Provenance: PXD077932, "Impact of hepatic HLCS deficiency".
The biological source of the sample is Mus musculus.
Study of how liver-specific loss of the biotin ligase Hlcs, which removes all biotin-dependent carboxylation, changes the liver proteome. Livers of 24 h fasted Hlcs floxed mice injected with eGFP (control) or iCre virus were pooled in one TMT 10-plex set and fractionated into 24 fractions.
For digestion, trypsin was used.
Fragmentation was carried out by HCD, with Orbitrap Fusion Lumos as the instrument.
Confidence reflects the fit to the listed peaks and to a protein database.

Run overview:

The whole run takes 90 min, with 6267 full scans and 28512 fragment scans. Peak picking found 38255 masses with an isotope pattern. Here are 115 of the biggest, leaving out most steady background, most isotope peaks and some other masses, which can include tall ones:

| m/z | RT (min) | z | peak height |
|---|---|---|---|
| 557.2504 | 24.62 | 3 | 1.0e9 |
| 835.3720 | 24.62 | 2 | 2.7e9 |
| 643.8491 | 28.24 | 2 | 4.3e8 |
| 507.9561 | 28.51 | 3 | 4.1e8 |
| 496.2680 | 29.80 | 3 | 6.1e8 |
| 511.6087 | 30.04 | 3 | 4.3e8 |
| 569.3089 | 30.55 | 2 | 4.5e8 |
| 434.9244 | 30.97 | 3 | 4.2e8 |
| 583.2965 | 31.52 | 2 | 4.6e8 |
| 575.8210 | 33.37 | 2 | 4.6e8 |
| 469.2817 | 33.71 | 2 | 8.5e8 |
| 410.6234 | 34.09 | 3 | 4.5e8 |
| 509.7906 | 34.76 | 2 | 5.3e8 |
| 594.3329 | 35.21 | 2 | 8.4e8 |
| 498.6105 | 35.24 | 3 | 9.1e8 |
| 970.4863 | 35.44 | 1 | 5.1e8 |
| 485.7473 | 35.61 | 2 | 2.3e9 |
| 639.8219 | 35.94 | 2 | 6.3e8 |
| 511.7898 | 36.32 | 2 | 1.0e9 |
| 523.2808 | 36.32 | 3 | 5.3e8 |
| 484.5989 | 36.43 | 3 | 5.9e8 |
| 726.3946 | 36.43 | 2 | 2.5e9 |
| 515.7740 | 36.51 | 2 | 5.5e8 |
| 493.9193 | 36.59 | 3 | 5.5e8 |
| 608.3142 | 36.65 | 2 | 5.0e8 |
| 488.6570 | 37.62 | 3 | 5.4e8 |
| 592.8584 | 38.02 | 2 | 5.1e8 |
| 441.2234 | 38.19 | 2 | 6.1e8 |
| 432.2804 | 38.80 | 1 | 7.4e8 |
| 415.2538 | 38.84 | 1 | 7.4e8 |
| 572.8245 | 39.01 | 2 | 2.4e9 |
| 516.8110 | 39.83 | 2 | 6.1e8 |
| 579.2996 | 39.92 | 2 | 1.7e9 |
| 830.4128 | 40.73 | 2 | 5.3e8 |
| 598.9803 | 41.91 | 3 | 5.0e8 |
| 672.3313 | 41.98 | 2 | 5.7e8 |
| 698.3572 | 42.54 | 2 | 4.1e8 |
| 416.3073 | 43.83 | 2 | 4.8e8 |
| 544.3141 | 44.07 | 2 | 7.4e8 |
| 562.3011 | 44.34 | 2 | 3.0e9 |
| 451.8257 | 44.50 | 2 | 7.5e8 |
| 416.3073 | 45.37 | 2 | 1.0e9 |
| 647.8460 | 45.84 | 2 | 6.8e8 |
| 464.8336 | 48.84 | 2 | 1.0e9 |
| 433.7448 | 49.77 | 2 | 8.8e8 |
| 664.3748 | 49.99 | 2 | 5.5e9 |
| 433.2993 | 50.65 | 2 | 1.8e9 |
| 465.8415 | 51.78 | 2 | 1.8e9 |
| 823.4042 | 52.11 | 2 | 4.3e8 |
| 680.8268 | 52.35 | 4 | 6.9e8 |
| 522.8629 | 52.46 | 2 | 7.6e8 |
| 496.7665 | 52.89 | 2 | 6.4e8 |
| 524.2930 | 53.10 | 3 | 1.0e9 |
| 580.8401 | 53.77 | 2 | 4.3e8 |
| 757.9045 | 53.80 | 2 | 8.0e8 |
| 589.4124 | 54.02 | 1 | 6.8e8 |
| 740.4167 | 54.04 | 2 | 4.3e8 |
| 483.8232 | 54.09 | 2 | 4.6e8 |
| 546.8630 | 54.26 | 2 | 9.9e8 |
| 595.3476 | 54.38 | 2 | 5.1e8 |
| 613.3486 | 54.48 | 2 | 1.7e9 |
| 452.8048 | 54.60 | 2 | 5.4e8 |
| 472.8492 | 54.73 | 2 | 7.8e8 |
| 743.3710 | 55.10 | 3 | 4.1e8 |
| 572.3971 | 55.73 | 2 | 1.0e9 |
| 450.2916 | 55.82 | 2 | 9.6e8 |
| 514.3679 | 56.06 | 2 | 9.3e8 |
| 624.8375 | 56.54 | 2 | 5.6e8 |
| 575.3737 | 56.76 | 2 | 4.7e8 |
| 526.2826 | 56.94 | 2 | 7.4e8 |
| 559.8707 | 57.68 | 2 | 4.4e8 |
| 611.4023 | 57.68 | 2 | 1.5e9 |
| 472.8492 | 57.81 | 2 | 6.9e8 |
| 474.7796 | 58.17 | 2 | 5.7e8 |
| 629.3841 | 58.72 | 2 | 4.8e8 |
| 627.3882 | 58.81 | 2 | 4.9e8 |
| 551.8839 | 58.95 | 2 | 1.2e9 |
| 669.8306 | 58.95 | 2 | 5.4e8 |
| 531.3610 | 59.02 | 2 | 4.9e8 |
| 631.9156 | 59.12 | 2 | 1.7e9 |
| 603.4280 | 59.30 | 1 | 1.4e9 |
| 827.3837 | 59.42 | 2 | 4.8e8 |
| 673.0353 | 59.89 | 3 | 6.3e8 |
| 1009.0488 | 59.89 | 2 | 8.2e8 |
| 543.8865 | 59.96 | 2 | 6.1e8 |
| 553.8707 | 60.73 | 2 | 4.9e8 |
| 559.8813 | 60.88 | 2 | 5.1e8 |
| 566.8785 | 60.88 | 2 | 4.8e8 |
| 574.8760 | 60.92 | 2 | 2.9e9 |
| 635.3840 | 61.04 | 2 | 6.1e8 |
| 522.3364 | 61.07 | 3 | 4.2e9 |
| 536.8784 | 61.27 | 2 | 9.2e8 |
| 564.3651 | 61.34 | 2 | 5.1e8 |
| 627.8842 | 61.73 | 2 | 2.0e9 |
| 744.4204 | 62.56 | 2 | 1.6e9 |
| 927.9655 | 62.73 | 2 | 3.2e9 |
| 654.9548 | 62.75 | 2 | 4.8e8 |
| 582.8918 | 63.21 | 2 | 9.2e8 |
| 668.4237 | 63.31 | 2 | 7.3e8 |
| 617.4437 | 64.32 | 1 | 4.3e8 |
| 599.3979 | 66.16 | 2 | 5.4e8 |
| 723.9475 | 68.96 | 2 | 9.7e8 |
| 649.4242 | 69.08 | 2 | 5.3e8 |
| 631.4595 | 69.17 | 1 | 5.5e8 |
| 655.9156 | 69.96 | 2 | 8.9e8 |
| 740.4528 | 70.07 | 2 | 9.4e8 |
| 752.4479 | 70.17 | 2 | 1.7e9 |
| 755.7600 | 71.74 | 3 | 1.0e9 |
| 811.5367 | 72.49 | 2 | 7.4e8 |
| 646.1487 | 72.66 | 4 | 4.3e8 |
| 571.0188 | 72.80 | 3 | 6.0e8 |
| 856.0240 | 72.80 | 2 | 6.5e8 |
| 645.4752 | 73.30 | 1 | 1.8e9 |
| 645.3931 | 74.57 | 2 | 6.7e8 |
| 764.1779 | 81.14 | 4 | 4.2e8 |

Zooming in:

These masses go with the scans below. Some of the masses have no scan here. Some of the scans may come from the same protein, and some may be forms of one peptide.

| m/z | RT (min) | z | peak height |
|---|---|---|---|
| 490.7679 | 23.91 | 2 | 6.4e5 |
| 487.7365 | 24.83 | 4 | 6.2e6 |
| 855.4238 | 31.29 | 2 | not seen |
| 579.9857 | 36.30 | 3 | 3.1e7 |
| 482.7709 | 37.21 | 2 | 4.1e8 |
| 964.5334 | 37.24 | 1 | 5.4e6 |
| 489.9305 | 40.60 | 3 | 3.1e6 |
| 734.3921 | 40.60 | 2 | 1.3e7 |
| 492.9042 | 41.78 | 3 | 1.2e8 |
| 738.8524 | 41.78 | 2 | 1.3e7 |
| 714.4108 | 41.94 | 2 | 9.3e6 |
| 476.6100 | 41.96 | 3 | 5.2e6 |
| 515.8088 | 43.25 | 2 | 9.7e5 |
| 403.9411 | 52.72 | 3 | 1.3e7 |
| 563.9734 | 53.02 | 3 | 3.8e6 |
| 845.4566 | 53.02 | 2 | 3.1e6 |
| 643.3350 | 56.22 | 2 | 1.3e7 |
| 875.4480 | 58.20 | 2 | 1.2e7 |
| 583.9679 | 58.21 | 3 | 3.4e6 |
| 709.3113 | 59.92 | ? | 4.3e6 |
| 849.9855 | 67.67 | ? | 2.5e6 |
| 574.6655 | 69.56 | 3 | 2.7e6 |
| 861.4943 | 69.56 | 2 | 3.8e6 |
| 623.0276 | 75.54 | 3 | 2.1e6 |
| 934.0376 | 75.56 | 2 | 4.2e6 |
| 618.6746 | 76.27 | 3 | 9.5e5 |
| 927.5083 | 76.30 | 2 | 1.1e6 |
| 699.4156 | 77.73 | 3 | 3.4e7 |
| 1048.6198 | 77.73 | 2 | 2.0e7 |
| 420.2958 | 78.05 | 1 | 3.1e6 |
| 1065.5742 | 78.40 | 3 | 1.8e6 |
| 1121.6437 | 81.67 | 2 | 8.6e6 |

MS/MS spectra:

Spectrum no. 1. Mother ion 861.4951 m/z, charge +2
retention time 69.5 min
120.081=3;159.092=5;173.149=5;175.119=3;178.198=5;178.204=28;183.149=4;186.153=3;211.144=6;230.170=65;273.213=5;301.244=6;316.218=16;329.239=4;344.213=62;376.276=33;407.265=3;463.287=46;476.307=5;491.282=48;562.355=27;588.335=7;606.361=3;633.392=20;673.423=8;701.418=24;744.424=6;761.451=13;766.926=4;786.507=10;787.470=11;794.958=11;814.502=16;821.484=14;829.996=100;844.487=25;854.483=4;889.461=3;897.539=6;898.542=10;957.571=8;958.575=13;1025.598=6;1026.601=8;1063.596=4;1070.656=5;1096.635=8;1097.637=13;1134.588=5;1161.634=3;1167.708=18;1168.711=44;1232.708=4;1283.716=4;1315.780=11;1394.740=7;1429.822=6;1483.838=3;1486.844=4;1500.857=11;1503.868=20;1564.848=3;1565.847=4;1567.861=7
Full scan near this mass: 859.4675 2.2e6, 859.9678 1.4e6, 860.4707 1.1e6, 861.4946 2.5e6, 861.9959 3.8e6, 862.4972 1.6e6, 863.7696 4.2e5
Ions assigned:
120.081 → imm F
159.092 → imm W
230.170 → intact tag
316.218 → a1
344.213 → b1
376.276 → y1
463.287 → a2
491.282 → b2
562.355 → y2
588.335 → b3
633.392 → y3
673.423 → a4
701.418 → b4
744.424 → y4-NH3
761.451 → y4
786.507 → a5
814.502 → b5
844.487 → y5-CH4SO
897.539 → b6-CH4SO
957.571 → y6-CH4SO
1025.598 → b7-CH4SO
1070.656 → y7-CH4SO
1096.635 → b8-CH4SO
1167.708 → y8-CH4SO
Putative peptide: (tmt)-NFPLLM(ox)QAWK(tmt)
P(correct): 0.99
Could also be: nothing close
From: Aldehyde dehydrogenase, mitochondrial (Aldh2, P47738)

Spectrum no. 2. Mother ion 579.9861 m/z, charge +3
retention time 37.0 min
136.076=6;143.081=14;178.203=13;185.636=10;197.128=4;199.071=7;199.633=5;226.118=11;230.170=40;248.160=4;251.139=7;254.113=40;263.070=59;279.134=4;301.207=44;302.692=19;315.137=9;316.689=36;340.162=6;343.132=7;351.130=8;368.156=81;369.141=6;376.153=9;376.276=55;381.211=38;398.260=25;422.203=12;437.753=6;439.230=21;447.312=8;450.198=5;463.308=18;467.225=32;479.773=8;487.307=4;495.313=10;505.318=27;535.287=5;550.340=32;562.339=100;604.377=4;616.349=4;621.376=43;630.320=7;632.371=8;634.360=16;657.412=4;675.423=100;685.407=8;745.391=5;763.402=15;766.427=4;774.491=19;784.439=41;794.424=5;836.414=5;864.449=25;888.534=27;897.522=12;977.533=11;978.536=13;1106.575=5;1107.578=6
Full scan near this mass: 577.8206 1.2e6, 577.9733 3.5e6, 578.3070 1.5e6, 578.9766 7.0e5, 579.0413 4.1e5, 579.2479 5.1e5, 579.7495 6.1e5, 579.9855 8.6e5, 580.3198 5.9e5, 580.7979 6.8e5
Ions assigned:
230.170 → intact tag
301.207 → b1
316.689 → b4++
376.276 → y1
381.211 → b5++
398.260 → b2
437.753 → b6++
487.307 → y2-H2O
495.313 → b3
505.318 → y2
604.377 → a4
616.349 → y3-H2O
632.371 → b4
634.360 → y3
745.391 → y4-H2O
763.402 → y4
864.449 → y5
977.533 → y6
978.536 → y6 isotope
1106.575 → y7
1107.578 → y7 isotope
Putative peptide: (tmt)-APPHELTEEEK(tmt)
P(correct): 0.99
Could also be: nothing close
From: Cytoplasmic dynein 1 intermediate chain 2 (Dync1i2, O88487)

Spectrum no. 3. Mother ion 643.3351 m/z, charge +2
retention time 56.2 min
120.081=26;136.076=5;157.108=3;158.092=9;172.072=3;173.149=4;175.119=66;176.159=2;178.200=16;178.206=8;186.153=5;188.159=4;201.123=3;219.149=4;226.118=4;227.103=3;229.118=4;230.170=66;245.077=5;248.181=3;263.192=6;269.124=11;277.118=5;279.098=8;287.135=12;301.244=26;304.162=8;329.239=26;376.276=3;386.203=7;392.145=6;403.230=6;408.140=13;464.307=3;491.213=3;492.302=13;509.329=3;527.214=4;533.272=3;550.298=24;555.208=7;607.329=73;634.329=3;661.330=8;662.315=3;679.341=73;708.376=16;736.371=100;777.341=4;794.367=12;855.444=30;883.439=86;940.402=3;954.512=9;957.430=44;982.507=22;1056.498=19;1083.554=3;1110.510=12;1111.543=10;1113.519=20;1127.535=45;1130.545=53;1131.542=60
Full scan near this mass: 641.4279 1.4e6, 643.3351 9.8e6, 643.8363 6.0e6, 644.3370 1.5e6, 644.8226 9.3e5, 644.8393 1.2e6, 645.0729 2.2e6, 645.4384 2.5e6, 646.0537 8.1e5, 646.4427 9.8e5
Ions assigned:
120.081 → imm F
136.076 → imm Y
157.108 → y1-H2O
158.092 → y1-NH3
175.119 → y1
201.123 → int(VE-CO)
229.118 → int(VE)
230.170 → intact tag
245.077 → int(DE)
277.118 → int(EF)
279.098 → int(YD)
287.135 → y2-NH3
301.244 → a1
304.162 → y2
329.239 → b1
386.203 → y3-NH3
392.145 → int(DEF)
403.230 → y3
408.140 → int(YDE)
464.307 → a2
491.213 → int(DEFV)
492.302 → b2
533.272 → y4-NH3
550.298 → y4
555.208 → int(YDEF)
607.329 → b3
634.329 → precursor-H2O++
661.330 → y5-H2O
662.315 → y5-NH3
679.341 → y5
708.376 → a4
736.371 → b4
777.341 → y6-NH3
794.367 → y6
855.444 → a5
883.439 → b5
940.402 → y7-NH3
954.512 → a6
957.430 → y7
982.507 → b6
1083.554 → a7
1111.543 → b7
Putative peptide: (tmt)-VYDEFVER
P(correct): 0.99
Could also be: nothing close
From: Aldehyde dehydrogenase, mitochondrial (Aldh2, P47738)

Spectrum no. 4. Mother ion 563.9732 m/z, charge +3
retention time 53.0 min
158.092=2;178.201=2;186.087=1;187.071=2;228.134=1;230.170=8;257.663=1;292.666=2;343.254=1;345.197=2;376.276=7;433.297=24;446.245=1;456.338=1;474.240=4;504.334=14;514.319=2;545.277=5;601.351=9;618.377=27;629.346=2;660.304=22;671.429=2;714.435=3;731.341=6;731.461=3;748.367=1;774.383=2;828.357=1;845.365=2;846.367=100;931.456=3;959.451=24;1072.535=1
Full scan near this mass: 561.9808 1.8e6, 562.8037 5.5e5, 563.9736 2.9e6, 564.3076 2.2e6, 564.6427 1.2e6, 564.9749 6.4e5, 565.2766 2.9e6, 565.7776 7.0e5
Ions assigned:
158.092 → int(NA-CO)
186.087 → int(NA)
187.071 → int(AD)
228.134 → int(IN)
230.170 → intact tag
345.197 → b1
376.276 → y1
433.297 → y2
446.245 → a2
474.240 → b2
504.334 → y3
545.277 → b3
601.351 → y4-NH3
618.377 → y4
660.304 → b4
714.435 → y5-NH3
731.341 → b5
731.461 → y5
828.357 → b6-H2O
846.367 → b6
931.456 → a7
959.451 → b7
1072.535 → b8
Putative peptide: (tmt)-DEADADLINAGK(tmt)
P(correct): 0.99
Could also be: nothing close
From: Succinyl-CoA:3-ketoacid coenzyme A transferase 1, mitochondrial (Oxct1, Q9D0K2)

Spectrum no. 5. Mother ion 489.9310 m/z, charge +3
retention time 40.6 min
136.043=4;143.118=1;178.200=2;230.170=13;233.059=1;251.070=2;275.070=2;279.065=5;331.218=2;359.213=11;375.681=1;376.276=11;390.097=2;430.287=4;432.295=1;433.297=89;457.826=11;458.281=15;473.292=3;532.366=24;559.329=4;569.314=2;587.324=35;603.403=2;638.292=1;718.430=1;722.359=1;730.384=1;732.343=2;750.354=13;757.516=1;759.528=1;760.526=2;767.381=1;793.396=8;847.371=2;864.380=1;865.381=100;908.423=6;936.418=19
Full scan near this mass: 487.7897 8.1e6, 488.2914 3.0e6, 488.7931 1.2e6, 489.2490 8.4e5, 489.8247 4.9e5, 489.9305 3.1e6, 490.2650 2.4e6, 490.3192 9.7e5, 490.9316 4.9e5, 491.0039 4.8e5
Ions assigned:
230.170 → intact tag
251.070 → int(M(diox)D-CO)
279.065 → int(M(diox)D)
331.218 → a1
359.213 → b1
376.276 → y1
430.287 → a2
433.297 → y2
458.281 → b2
532.366 → y3
559.329 → a3
569.314 → b3-H2O
587.324 → b3
603.403 → y4
718.430 → y5
722.359 → a4
732.343 → b4-H2O
750.354 → b4
847.371 → b5-H2O
865.381 → b5
908.423 → a6
936.418 → b6
Putative peptide: (tmt)-EVEM(diox)DAVGK(tmt)
P(correct): 0.90
Could also be: nothing close
From: Carbamoyl-phosphate synthase [ammonia], mitochondrial (Cps1, Q8C196)

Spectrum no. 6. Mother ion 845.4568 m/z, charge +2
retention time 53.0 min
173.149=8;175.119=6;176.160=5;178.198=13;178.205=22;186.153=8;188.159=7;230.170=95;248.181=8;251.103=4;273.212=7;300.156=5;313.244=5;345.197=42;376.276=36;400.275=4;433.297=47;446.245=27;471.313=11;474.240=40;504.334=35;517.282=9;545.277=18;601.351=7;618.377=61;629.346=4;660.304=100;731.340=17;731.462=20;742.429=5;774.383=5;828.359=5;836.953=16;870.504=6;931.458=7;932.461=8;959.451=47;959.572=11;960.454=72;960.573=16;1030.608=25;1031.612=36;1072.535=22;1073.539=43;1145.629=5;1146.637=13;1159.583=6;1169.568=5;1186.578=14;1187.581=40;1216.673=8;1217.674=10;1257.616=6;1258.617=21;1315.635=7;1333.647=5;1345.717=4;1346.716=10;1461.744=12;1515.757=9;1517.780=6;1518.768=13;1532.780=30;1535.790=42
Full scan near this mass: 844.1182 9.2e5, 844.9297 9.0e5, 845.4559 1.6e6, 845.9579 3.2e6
The same neutral mass as scan 4, in a different charge state and at about the same time. Recurring here: scan 4's b5, b7, b8, y1, y2, y3, y4 and y5.
Ions assigned:
230.170 → intact tag
300.156 → int(ADL)
345.197 → b1
376.276 → y1
433.297 → y2
446.245 → a2
474.240 → b2
504.334 → y3
517.282 → a3
545.277 → b3
601.351 → y4-NH3
618.377 → y4
660.304 → b4
731.340 → b5
731.462 → y5
828.359 → b6-H2O
931.458 → a7
932.461 → a7 isotope
959.451 → b7
959.572 → y7
1030.608 → y8
1072.535 → b8
1145.629 → y9
1186.578 → b9
1216.673 → y10
1217.674 → y10 isotope
1257.616 → b10
1345.717 → y11
Putative peptide: (tmt)-DEADADLINAGK(tmt)
P(correct): 0.99
Could also be: nothing close
From: Succinyl-CoA:3-ketoacid coenzyme A transferase 1, mitochondrial (Oxct1, Q9D0K2)

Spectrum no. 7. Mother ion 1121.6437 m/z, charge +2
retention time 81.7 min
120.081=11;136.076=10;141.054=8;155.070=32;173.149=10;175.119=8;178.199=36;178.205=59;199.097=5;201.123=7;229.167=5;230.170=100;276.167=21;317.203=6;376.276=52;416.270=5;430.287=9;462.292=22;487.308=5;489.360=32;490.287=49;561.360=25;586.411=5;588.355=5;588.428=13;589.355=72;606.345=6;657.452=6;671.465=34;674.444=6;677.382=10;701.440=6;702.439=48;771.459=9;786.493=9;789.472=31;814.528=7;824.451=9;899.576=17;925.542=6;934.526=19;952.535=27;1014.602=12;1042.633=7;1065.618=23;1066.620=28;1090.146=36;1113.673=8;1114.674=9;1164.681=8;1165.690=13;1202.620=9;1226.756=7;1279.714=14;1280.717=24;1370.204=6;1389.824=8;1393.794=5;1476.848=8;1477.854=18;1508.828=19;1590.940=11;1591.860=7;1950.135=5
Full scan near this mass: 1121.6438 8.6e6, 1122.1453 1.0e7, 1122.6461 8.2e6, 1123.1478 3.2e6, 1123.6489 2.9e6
Ions assigned:
136.076 → imm Y
230.170 → intact tag
376.276 → y1
462.292 → a2
489.360 → y2
490.287 → b2
561.360 → a3
588.428 → y3
589.355 → b3
671.465 → y4-CH4SO
674.444 → a4
702.439 → b4
771.459 → b5-H2O
786.493 → y5-CH4SO
789.472 → b5
899.576 → y6-CH4SO
934.526 → b6-H2O
952.535 → b6
1014.602 → y7-CH4SO
1065.618 → b7
1066.620 → b7 isotope
1113.673 → y8-CH4SO
1114.674 → y8-CH4SO isotope
1164.681 → b8
1226.756 → y9-CH4SO
1279.714 → b9
1389.824 → y10-CH4SO
1476.848 → y11-CH4SO
Putative peptide: (tmt)-PYVISYLVDLDM(ox)VLK(tmt)
P(correct): 0.99
Could also be: nothing close
From: Aldehyde dehydrogenase, mitochondrial (Aldh2, P47738)

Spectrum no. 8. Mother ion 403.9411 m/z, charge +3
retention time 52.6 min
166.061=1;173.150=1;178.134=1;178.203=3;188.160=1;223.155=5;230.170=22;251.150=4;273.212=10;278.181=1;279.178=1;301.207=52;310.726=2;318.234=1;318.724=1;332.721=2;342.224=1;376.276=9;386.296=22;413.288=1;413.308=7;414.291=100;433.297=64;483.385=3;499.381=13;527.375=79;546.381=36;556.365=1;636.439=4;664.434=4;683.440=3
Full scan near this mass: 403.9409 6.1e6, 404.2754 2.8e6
Ions assigned:
223.155 → int(LH-CO)
230.170 → intact tag
251.150 → int(LH)
273.212 → a1
301.207 → b1
332.721 → b4++
342.224 → y4++
376.276 → y1
386.296 → a2
414.291 → b2
433.297 → y2
499.381 → a3
527.375 → b3
546.381 → y3
636.439 → a4
664.434 → b4
683.440 → y4
Putative peptide: (tmt)-AILHLGK(tmt)
P(correct): 0.99
Could also be: nothing close
From: Protein HTATIP2 (Htatip2, Q9Z2G9)

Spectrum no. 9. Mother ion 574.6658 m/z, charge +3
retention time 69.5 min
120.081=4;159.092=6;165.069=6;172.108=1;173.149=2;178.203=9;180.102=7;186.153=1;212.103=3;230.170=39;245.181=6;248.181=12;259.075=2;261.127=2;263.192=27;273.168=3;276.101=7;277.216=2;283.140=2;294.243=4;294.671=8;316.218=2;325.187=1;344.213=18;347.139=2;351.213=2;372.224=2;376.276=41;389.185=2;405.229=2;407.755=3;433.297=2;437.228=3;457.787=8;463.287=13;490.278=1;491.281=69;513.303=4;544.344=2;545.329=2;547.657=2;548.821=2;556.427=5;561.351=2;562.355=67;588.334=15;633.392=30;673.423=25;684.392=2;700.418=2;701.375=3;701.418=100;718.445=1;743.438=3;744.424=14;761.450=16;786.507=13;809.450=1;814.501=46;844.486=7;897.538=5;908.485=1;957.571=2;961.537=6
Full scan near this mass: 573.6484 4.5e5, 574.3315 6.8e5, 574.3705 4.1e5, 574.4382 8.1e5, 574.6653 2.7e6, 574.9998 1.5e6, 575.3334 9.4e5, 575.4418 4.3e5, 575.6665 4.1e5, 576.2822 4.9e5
Same neutral mass as scan 1, at another charge and at about the same time. The peaks in common include that scan's b2, b3, b4, b5, y1, y2, y3 and y4.
Ions assigned:
120.081 → imm F
159.092 → imm W
230.170 → intact tag
261.127 → int(LM(ox))
273.168 → y2-NH3++
276.101 → int(M(ox)Q)
316.218 → a1
344.213 → b1
347.139 → int(M(ox)QA)
376.276 → y1
389.185 → int(LM(ox)Q)
463.287 → a2
491.281 → b2
544.344 → y2-H2O
545.329 → y2-NH3
562.355 → y2
588.334 → b3
633.392 → y3
673.423 → a4
684.392 → b4-NH3
701.418 → b4
743.438 → y4-H2O
744.424 → y4-NH3
761.450 → y4
786.507 → a5
814.501 → b5
844.486 → y5-CH4SO
897.538 → b6-CH4SO
908.485 → y5
957.571 → y6-CH4SO
961.537 → b6
Putative peptide: (tmt)-NFPLLM(ox)QAWK(tmt)
P(correct): 0.99
Could also be: nothing close
From: Aldehyde dehydrogenase, mitochondrial (Aldh2, P47738)

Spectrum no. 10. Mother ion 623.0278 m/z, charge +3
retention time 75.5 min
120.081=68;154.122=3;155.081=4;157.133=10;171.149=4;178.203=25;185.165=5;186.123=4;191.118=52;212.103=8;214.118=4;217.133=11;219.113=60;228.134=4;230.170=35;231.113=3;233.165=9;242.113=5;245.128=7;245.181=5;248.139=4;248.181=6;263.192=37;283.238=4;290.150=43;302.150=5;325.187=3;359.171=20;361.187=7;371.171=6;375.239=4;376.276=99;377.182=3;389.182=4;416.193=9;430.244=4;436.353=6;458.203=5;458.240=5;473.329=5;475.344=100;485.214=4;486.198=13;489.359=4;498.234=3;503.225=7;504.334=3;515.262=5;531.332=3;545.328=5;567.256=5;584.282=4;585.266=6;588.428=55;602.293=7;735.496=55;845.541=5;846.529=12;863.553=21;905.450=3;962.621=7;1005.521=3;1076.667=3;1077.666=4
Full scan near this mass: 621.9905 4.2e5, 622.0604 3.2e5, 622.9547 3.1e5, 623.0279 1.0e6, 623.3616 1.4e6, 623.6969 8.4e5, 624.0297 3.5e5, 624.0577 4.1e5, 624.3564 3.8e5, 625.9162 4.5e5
Ions assigned:
120.081 → imm F
155.081 → int(GP)
186.123 → int(NV-CO)
191.118 → a2
214.118 → int(NV)
217.133 → int(PF-CO)
219.113 → b2
228.134 → int(VQ)
230.170 → intact tag
242.113 → int(SGP)
245.128 → int(PF)
290.150 → b3
302.150 → int(GPF)
359.171 → int(PFN)
361.187 → int(FNV)
376.276 → y1
389.182 → int(SGPF)
416.193 → int(GPFN)
458.240 → int(PFNV)
475.344 → y2
588.428 → y3
735.496 → y4
846.529 → y5-NH3
863.553 → y5
905.450 → b9
962.621 → y6
1076.667 → y7
1077.666 → y7 isotope
Putative peptide: AFAISGPFNVQFLVK(tmt)
P(correct): 0.95
Could also be: nothing close
From: Carbamoyl-phosphate synthase [ammonia], mitochondrial (Cps1, Q8C196)

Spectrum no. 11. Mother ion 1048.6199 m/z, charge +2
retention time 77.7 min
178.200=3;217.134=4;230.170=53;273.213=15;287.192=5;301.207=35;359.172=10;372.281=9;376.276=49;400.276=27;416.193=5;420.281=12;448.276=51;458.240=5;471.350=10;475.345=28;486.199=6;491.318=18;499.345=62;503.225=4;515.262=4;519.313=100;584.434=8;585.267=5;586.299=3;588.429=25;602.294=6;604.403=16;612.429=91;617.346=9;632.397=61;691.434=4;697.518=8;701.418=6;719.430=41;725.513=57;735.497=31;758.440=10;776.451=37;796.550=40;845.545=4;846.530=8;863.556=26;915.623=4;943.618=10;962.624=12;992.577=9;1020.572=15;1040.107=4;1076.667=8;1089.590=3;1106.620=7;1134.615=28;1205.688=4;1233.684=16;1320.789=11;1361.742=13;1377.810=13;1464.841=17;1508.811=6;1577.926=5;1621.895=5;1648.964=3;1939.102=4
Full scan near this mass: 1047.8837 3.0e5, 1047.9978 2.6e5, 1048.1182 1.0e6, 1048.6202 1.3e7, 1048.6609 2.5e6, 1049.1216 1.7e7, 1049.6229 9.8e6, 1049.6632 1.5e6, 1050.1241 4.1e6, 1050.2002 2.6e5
Relative to scan 10, this peptide measures about 229.16 Da heavier. The peaks in common include scan 10's y1, y2, y3, y4, y5, y6 and y7. Moved by the same mass: scan 10's b2 to 448.276, b3 to 519.313, b9 to 1134.615.
Ions assigned:
230.170 → intact tag
273.213 → a1
301.207 → b1
359.172 → int(PFN)
376.276 → y1
416.193 → int(GPFN)
420.281 → a2
448.276 → b2
458.240 → int(PFNV)
475.345 → y2
491.318 → a3
519.313 → b3
586.299 → int(PFNVQ)
588.429 → y3
604.403 → a4
632.397 → b4
691.434 → a5
701.418 → b5-H2O
719.430 → b5
735.497 → y4
758.440 → b6-H2O
776.451 → b6
846.530 → y5-NH3
863.556 → y5
962.624 → y6
992.577 → a8
1020.572 → b8
1040.107 → precursor-NH3++
1076.667 → y7
1106.620 → a9
1134.615 → b9
1205.688 → a10
1233.684 → b10
1320.789 → y9
1361.742 → b11
1377.810 → y10
1464.841 → y11
1508.811 → b12
1577.926 → y12
1621.895 → b13
1648.964 → y13
Putative peptide: (tmt)-AFAISGPFNVQFLVK(tmt)
P(correct): 0.99
Could also be: nothing close
From: Carbamoyl-phosphate synthase [ammonia], mitochondrial (Cps1, Q8C196)

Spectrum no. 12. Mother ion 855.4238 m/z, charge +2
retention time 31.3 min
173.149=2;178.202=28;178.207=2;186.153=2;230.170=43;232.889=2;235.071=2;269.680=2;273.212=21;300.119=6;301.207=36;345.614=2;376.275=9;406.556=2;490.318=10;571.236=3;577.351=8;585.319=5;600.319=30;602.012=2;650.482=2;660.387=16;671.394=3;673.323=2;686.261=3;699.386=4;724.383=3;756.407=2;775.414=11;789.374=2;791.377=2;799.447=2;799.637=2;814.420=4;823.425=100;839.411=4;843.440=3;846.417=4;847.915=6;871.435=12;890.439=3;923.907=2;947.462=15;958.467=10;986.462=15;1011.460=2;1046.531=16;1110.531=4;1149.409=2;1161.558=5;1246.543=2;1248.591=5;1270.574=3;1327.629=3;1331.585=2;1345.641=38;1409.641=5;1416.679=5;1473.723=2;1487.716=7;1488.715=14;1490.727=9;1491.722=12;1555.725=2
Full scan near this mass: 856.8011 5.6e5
Ions assigned:
230.170 → intact tag
273.212 → a1
300.119 → int(PSD)
301.207 → b1
376.275 → y1
490.318 → y2
571.236 → int(PSDVGD)
577.351 → y3
600.319 → b4
660.387 → y4-CH4SO
671.394 → a5
699.386 → b5
724.383 → y4
756.407 → b6
775.414 → y5-CH4SO
823.425 → precursor-CH4SO++
839.411 → y5
843.440 → a7
846.417 → precursor-H2O++
871.435 → b7
890.439 → y6-CH4SO
947.462 → y7-CH4SO
958.467 → a8
986.462 → b8
1011.460 → y7
1046.531 → y8-CH4SO
1110.531 → y8
1161.558 → y9-CH4SO
1248.591 → y10-CH4SO
1270.574 → b11-CH4SO
1345.641 → y11-CH4SO
1409.641 → y11
Putative peptide: (tmt)-APSDVGDDM(ox)SNK(tmt)
P(correct): 0.99
Could also be: nothing close
From: Syndecan-4 (Sdc4, O35988)

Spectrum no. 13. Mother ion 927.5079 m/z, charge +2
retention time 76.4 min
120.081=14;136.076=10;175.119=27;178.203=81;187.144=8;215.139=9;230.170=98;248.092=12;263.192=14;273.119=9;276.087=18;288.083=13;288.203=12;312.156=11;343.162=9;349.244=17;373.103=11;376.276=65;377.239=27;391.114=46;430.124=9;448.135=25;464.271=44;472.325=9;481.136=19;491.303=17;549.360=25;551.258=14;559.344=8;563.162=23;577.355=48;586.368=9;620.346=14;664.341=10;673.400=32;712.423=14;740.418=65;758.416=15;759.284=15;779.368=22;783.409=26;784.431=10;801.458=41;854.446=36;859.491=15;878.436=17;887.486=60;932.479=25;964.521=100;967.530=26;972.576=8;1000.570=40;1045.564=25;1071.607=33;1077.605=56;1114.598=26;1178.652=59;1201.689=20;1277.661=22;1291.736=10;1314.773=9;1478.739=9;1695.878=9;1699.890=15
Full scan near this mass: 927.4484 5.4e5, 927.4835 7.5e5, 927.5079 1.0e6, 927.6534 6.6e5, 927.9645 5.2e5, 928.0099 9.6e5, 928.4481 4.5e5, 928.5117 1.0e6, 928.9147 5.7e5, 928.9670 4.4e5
Ions assigned:
120.081 → imm F
136.076 → imm Y
230.170 → intact tag
349.244 → a1
376.276 → y1
377.239 → b1
464.271 → b2
491.303 → y2
549.360 → a3
559.344 → b3-H2O
577.355 → b3
620.346 → y3
712.423 → a4
740.418 → b4
783.409 → y4
854.446 → y5
859.491 → a5
887.486 → b5
967.530 → y6
972.576 → a6
1000.570 → b6
1071.607 → b7
1114.598 → y7
1277.661 → y8
1478.739 → b10
Putative peptide: (tmt)-FSLYFLAYEDK(tmt)
P(correct): 0.99
Could also be: nothing close
From: Lactoylglutathione lyase (Glo1, Q9CPU0)

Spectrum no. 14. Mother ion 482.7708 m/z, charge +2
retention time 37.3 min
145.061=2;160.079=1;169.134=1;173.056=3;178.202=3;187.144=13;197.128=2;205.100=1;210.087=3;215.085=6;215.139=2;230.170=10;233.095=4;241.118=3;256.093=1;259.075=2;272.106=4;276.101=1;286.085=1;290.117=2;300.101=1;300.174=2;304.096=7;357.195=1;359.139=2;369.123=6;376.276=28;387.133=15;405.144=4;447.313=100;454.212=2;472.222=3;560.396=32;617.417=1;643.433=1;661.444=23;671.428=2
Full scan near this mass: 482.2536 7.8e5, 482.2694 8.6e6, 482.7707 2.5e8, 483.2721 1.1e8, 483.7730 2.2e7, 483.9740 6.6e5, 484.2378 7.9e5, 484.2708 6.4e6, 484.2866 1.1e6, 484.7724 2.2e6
Ions assigned:
145.061 → a2
173.056 → b2
187.144 → int(TI-CO)
197.128 → int(TI-H2O)
205.100 → int(MT-CO)
215.085 → int(MT-H2O)
215.139 → int(TI)
230.170 → intact tag
233.095 → int(MT)
272.106 → int(GMT-H2O)
276.101 → a3
286.085 → b3-H2O
290.117 → int(GMT)
304.096 → b3
376.276 → y1
387.133 → b4-H2O
405.144 → b4
447.313 → y2
560.396 → y3
643.433 → y4-H2O
661.444 → y4
Putative peptide: DGMTIAK(tmt)
P(correct): 0.98
Could also be: nothing close
From: Aldehyde dehydrogenase, mitochondrial (Aldh2, P47738)

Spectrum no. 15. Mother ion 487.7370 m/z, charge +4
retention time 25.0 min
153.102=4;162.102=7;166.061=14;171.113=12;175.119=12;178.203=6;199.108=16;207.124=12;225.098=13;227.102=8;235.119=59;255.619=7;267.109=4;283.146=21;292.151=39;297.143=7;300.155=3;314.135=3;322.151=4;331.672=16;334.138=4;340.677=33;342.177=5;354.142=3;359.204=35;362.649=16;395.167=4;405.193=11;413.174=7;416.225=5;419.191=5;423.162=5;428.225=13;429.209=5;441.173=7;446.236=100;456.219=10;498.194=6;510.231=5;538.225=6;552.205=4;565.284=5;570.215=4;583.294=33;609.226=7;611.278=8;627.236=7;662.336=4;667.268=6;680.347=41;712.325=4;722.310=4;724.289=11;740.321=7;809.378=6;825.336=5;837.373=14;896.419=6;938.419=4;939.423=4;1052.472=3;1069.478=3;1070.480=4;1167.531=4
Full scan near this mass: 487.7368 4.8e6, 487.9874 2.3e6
Ions assigned:
175.119 → y1
297.143 → y5++
722.310 → y6
1052.472 → y10
Putative peptide: (tmt)-ENASPAPGTTAEEAMSR
P(correct): 0.90
Could also be: nothing close
From: Large proline-rich protein BAG6 (Bag6, Q9Z1R2)

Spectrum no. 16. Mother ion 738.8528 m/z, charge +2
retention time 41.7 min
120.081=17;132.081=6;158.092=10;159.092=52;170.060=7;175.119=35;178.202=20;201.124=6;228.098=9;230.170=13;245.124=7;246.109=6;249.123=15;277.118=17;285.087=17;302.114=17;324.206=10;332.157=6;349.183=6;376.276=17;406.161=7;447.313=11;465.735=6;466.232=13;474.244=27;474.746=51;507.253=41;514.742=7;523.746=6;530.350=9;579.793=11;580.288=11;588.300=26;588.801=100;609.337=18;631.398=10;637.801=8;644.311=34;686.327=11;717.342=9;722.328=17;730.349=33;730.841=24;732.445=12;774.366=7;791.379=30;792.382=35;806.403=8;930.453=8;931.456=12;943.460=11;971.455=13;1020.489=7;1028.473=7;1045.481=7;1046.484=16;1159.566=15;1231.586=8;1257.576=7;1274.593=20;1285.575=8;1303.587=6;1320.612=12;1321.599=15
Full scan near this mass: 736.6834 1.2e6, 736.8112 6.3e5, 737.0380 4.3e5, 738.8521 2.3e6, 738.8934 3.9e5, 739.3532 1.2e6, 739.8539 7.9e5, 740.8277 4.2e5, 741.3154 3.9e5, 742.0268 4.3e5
Ions assigned:
120.081 → imm F
158.092 → y1-NH3
159.092 → imm W
175.119 → y1
228.098 → int(GTS-H2O)
245.124 → y2-NH3
246.109 → int(GTS)
302.114 → b2
332.157 → y3-NH3
349.183 → y3
465.735 → y8-NH3++
474.244 → y8++
507.253 → y5
588.300 → y10++
644.311 → y6
686.327 → b5
791.379 → y7
930.453 → y8-NH3
1045.481 → y9-NH3
Putative peptide: WDLDRFHGTSSR
P(correct): 0.99
Could also be: nothing close
From: Carbamoyl-phosphate synthase [ammonia], mitochondrial (Cps1, Q8C196)

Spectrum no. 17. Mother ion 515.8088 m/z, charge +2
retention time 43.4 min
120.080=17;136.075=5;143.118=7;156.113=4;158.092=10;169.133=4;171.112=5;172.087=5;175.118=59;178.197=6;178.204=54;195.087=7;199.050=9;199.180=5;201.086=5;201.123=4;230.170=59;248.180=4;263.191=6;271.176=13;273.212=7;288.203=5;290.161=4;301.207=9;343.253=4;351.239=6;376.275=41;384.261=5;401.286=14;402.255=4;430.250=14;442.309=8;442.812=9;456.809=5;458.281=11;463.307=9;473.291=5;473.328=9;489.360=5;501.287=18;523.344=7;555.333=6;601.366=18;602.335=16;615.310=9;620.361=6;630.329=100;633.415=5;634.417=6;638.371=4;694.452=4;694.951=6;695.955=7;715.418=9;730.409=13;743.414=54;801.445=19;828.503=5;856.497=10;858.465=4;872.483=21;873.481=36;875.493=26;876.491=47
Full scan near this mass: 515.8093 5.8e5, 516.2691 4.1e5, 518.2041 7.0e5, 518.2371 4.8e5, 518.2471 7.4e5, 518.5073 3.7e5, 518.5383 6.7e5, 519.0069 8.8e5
Ions assigned:
158.092 → y1-NH3
175.118 → y1
230.170 → intact tag
271.176 → y2-NH3
273.212 → a1
288.203 → y2
301.207 → b1
384.261 → y3-NH3
401.286 → y3
402.255 → a2
430.250 → b2
473.291 → a3
501.287 → b3
601.366 → y5
602.335 → a4
630.329 → b4
715.418 → a5
730.409 → y6
743.414 → b5
828.503 → a6
856.497 → b6
Putative peptide: (tmt)-AEAELLR
P(correct): 0.99
Could also be: nothing close
From: Homer protein homolog 3 (Homer3, Q99JP6)

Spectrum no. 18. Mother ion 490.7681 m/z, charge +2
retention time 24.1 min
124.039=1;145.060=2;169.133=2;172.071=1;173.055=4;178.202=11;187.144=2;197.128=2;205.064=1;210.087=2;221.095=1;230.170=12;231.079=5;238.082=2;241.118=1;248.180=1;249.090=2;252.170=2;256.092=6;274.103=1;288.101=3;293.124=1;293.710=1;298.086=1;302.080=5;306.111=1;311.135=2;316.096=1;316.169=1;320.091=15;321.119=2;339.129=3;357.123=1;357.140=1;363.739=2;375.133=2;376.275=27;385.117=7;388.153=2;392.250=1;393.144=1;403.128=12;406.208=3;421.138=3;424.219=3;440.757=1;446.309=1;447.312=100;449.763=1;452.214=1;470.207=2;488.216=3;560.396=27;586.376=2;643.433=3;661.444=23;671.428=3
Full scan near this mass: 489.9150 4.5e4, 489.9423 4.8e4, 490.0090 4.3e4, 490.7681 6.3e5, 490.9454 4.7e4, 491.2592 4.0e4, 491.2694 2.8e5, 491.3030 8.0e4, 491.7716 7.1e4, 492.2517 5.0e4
Relative to scan 14, this peptide measures about 15.99 Da heavier. Shared peaks include scan 14's b2, y1, y2, y3 and y4. Moved by the same mass: scan 14's b3 to 320.091, b4 to 421.138.
Ions assigned:
145.060 → a2
173.055 → b2
205.064 → int(GM(ox))
221.095 → int(M(ox)T-CO)
230.170 → intact tag
231.079 → int(M(ox)T-H2O)
249.090 → int(M(ox)T)
256.092 → b3-CH4SO
288.101 → int(GM(ox)T-H2O)
302.080 → b3-H2O
306.111 → int(GM(ox)T)
320.091 → b3
357.140 → b4-CH4SO
376.275 → y1
393.144 → a4
403.128 → b4-H2O
421.138 → b4
447.312 → y2
560.396 → y3
643.433 → y4-H2O
661.444 → y4
Putative peptide: DGM(ox)TIAK(tmt)
P(correct): 0.98
Could also be: nothing close
From: Aldehyde dehydrogenase, mitochondrial (Aldh2, P47738)

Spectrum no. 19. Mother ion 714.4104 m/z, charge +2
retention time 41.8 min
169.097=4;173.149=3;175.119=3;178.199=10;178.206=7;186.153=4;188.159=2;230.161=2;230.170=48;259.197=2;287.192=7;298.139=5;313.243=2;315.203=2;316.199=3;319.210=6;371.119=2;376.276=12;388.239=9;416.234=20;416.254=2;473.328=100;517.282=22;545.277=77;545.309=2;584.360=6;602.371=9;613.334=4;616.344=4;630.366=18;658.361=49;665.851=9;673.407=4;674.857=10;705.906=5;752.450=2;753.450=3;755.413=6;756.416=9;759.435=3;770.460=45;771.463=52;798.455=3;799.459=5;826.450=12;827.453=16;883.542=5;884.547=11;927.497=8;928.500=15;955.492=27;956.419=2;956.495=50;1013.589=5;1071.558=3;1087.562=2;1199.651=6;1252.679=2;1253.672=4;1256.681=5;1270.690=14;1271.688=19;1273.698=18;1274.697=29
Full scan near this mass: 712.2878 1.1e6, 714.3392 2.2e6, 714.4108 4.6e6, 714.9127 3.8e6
Ions assigned:
169.097 → int(PA)
230.170 → intact tag
259.197 → a1
287.192 → b1
298.139 → int(PAE)
376.276 → y1
388.239 → a2
416.234 → b2
473.328 → y2
517.282 → a3
545.277 → b3
584.360 → y3-H2O
602.371 → y3
630.366 → a4
658.361 → b4
673.407 → y4
752.450 → y5-H2O
755.413 → b5
770.460 → y5
798.455 → a6
826.450 → b6
883.542 → y6
927.497 → a7
955.492 → b7
Putative peptide: (tmt)-GEELPAEPK(tmt)
P(correct): 0.99
Could also be: nothing close
From: Receptor-type tyrosine-protein phosphatase C (Ptprc, P06800)

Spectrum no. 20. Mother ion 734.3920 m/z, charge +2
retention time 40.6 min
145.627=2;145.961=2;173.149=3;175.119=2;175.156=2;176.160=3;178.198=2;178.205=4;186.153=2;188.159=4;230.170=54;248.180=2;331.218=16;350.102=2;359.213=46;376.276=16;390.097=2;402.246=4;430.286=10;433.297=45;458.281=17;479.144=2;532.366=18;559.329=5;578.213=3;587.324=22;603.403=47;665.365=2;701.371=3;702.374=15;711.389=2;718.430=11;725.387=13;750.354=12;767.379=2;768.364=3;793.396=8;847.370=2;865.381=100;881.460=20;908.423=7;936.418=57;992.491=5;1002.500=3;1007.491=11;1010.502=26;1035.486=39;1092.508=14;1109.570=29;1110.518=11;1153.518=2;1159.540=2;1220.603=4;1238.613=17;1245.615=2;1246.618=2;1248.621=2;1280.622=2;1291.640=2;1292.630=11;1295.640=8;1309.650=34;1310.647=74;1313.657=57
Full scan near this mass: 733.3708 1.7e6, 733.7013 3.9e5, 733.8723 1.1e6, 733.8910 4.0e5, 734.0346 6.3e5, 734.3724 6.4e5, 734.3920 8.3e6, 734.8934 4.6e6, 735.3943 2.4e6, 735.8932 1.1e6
The same neutral mass as scan 5, at another charge and at about the same time. The peaks in common include scan 5's b4, b5, b6, y1, y2, y3, y4 and y5.
Ions assigned:
230.170 → intact tag
331.218 → a1
350.102 → int(M(diox)DA)
359.213 → b1
376.276 → y1
430.286 → a2
433.297 → y2
458.281 → b2
479.144 → int(EM(diox)DA)
532.366 → y3
559.329 → a3
587.324 → b3
603.403 → y4
718.430 → y5
725.387 → precursor-H2O++
750.354 → b4
847.370 → b5-H2O
865.381 → b5
881.460 → y6
908.423 → a6
936.418 → b6
992.491 → y7-H2O
1007.491 → a7
1010.502 → y7
1035.486 → b7
1092.508 → b8
1109.570 → y8
Putative peptide: (tmt)-EVEM(diox)DAVGK(tmt)
P(correct): 0.90
Could also be: nothing close
From: Carbamoyl-phosphate synthase [ammonia], mitochondrial (Cps1, Q8C196)

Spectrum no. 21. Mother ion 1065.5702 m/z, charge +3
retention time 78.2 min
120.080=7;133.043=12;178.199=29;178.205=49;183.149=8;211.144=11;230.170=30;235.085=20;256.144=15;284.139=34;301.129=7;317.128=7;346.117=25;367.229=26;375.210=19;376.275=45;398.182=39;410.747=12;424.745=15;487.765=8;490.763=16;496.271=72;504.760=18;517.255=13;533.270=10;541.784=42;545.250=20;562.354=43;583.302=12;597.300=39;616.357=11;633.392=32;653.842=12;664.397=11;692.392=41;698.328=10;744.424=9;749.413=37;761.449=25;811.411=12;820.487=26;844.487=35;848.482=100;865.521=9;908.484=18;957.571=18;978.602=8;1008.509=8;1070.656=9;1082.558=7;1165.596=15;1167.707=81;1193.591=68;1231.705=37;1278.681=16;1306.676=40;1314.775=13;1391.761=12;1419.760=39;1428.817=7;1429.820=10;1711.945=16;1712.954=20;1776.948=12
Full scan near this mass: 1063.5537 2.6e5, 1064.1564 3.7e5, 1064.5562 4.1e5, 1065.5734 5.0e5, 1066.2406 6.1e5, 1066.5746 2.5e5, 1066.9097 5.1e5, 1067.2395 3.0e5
Relative to scan 1, this peptide measures about 1472.71 Da heavier. The peaks in common include that scan's y1, y2, y3 and y4.
Ions assigned:
120.080 → imm F
133.043 → imm C(cam)
183.149 → int(IP-CO)
211.144 → int(IP)
230.170 → intact tag
256.144 → int(PW-CO)
284.139 → int(PW)
301.129 → int(WN)
317.128 → int(GVC(cam))
346.117 → int(C(cam)GQ)
367.229 → b1
375.210 → b5++
376.275 → y1
398.182 → int(PWN)
424.745 → b6++
496.271 → b2
504.760 → b7++
533.270 → b8++
545.250 → int(PWNF)
562.354 → y2
597.300 → b9++
616.357 → y8++
633.392 → y3
653.842 → b10++
664.397 → a4
692.392 → b4
744.424 → y4-NH3
749.413 → b5
761.449 → y4
820.487 → a6
844.487 → y5-CH4SO
848.482 → b6
908.484 → y5
957.571 → y6-CH4SO
1008.509 → b7
1070.656 → y7-CH4SO
1165.596 → y17-NH3++
1167.707 → y8-CH4SO
1193.591 → b9
1231.705 → y8
1278.681 → a10
1306.676 → b10
1314.775 → y9-CH4SO
1391.761 → a11
1419.760 → b11
1428.817 → y10-CH4SO
1429.820 → y10-CH4SO isotope
1711.945 → y12-CH4SO
1712.954 → y12-CH4SO isotope
Putative peptide: (tmt)-HEPVGVC(cam)GQIIPWNFPLLM(ox)QAWK(tmt)
P(correct): 0.99
Could also be: nothing close
From: Aldehyde dehydrogenase, mitochondrial (Aldh2, P47738)

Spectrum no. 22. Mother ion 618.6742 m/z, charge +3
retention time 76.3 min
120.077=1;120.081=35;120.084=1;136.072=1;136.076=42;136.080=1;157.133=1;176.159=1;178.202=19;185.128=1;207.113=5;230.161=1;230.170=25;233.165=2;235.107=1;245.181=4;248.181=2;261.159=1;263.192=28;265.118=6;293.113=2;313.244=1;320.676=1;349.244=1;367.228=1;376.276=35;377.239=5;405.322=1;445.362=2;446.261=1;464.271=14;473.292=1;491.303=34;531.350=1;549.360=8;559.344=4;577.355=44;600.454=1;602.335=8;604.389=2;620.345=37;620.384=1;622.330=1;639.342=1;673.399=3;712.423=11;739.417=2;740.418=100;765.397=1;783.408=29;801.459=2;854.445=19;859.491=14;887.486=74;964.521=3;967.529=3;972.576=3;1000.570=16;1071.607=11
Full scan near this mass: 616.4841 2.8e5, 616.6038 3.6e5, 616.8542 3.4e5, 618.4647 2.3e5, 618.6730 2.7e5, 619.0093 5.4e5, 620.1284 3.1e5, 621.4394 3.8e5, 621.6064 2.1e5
Same neutral mass as scan 13, in a different charge state and at about the same time. Recurring here: that scan's b6, b7, y1, y2, y3, y4, y5 and y6.
Ions assigned:
120.081 → imm F
136.076 → imm Y
157.133 → int(LA-CO)
185.128 → int(LA)
207.113 → int(AY-CO)
230.170 → intact tag
233.165 → int(FL-CO)
235.107 → int(AY)
261.159 → int(FL)
265.118 → int(YE-CO)
293.113 → int(YE)
349.244 → a1
376.276 → y1
377.239 → b1
446.261 → b2-H2O
464.271 → b2
473.292 → y2-H2O
491.303 → y2
549.360 → a3
559.344 → b3-H2O
577.355 → b3
602.335 → y3-H2O
620.345 → y3
712.423 → a4
740.418 → b4
765.397 → y4-H2O
783.408 → y4
854.445 → y5
859.491 → a5
887.486 → b5
967.529 → y6
972.576 → a6
1000.570 → b6
1071.607 → b7
Putative peptide: (tmt)-FSLYFLAYEDK(tmt)
P(correct): 0.99
Could also be: nothing close
From: Lactoylglutathione lyase (Glo1, Q9CPU0)

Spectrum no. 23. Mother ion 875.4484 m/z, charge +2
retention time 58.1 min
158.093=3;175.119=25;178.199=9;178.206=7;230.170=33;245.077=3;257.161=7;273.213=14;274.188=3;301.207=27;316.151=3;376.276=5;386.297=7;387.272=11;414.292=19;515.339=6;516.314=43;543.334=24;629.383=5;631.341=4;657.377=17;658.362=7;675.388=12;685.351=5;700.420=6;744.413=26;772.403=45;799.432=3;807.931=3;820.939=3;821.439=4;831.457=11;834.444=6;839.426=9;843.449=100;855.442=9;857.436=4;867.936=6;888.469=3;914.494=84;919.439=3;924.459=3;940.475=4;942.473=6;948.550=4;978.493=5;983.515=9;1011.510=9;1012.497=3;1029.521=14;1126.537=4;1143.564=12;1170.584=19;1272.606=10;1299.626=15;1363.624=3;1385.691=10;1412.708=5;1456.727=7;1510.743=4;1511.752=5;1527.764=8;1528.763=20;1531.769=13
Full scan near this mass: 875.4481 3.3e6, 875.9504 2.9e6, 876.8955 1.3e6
Ions assigned:
158.093 → y1-NH3
175.119 → y1
230.170 → intact tag
257.161 → y2-NH3
273.213 → a1
274.188 → y2
301.207 → b1
316.151 → int(SLD)
386.297 → a2
387.272 → y3
414.292 → b2
515.339 → a3
516.314 → y4
543.334 → b3
629.383 → a4
631.341 → y5
657.377 → b4
744.413 → a5
772.403 → b5
831.457 → y7
843.449 → precursor-CH4SO++
855.442 → b6-CH4SO
914.494 → y8-CH4SO
919.439 → b6
942.473 → b7-CH4SO
978.493 → y8
1029.521 → y9-CH4SO
1143.564 → y10-CH4SO
1170.584 → b9-CH4SO
1272.606 → y11-CH4SO
1299.626 → b10-CH4SO
1363.624 → b10
1385.691 → y12-CH4SO
1412.708 → b11-CH4SO
Putative peptide: (tmt)-ALENN(deam)M(ox)SLDEIVR
P(correct): 0.95
Could also be: nothing close
From: Carbamoyl-phosphate synthase [ammonia], mitochondrial (Cps1, Q8C196)

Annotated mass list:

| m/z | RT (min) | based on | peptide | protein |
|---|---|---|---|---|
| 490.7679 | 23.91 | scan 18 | DGM(ox)TIAK(tmt) | Aldh2 |
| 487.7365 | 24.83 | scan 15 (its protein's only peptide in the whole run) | (tmt)-ENASPAPGTTAEEAMSR | Bag6 (rests on one peptide) |
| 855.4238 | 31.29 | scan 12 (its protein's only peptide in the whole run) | (tmt)-APSDVGDDM(ox)SNK(tmt) | Sdc4 (rests on one peptide) |
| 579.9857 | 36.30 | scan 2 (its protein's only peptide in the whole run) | (tmt)-APPHELTEEEK(tmt) | Dync1i2 (rests on one peptide) |
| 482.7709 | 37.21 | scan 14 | DGMTIAK(tmt) | Aldh2 |
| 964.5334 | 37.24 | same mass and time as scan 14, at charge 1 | DGMTIAK(tmt) | Aldh2 |
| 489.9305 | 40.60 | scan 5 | (tmt)-EVEM(diox)DAVGK(tmt) | Cps1 |
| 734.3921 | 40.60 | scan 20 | (tmt)-EVEM(diox)DAVGK(tmt) | Cps1 |
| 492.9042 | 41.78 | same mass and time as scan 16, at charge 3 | WDLDRFHGTSSR | Cps1 |
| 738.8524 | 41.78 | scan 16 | WDLDRFHGTSSR | Cps1 |
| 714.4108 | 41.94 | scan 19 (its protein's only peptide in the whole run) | (tmt)-GEELPAEPK(tmt) | Ptprc (rests on one peptide) |
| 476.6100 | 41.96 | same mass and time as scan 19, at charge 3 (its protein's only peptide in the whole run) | (tmt)-GEELPAEPK(tmt) | Ptprc (rests on one peptide) |
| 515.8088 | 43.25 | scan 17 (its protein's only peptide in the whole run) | (tmt)-AEAELLR | Homer3 (rests on one peptide) |
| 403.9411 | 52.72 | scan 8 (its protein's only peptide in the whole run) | (tmt)-AILHLGK(tmt) | Htatip2 (rests on one peptide) |
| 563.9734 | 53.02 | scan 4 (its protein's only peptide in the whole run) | (tmt)-DEADADLINAGK(tmt) | Oxct1 (rests on one peptide) |
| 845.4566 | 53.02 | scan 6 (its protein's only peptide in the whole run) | (tmt)-DEADADLINAGK(tmt) | Oxct1 (rests on one peptide) |
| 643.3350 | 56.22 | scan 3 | (tmt)-VYDEFVER | Aldh2 |
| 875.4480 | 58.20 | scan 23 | (tmt)-ALENN(deam)M(ox)SLDEIVR | Cps1 |
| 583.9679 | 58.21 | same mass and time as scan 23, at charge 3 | (tmt)-ALENN(deam)M(ox)SLDEIVR | Cps1 |
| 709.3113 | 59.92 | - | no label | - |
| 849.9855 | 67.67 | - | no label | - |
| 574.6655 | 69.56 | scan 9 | (tmt)-NFPLLM(ox)QAWK(tmt) | Aldh2 |
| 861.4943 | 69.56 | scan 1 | (tmt)-NFPLLM(ox)QAWK(tmt) | Aldh2 |
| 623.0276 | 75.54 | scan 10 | AFAISGPFNVQFLVK(tmt) | Cps1 |
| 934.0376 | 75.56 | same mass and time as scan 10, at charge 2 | AFAISGPFNVQFLVK(tmt) | Cps1 |
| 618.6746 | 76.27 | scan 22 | (tmt)-FSLYFLAYEDK(tmt) | Glo1 |
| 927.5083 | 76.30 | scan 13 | (tmt)-FSLYFLAYEDK(tmt) | Glo1 |
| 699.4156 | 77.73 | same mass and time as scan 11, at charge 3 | (tmt)-AFAISGPFNVQFLVK(tmt) | Cps1 |
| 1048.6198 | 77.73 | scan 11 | (tmt)-AFAISGPFNVQFLVK(tmt) | Cps1 |
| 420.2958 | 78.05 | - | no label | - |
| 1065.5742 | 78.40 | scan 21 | (tmt)-HEPVGVC(cam)GQIIPWNFPLLM(ox)QAWK(tmt) | Aldh2 |
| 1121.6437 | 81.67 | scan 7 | (tmt)-PYVISYLVDLDM(ox)VLK(tmt) | Aldh2 |

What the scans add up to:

- Scans 1, 3, 7, 9, 14, 18 and 21: 5 peptides of Aldehyde dehydrogenase, mitochondrial (Aldh2, P47738). These scans cover residues 132-146, 175-197, 333-340 and 410-416 of its 519 residues.
- Scans 5, 10, 11, 16, 20 and 23: 4 peptides of Carbamoyl-phosphate synthase [ammonia], mitochondrial (Cps1, Q8C196). These scans cover residues 776-787, 857-869, 1175-1183 and 1233-1247 of its 1500 residues.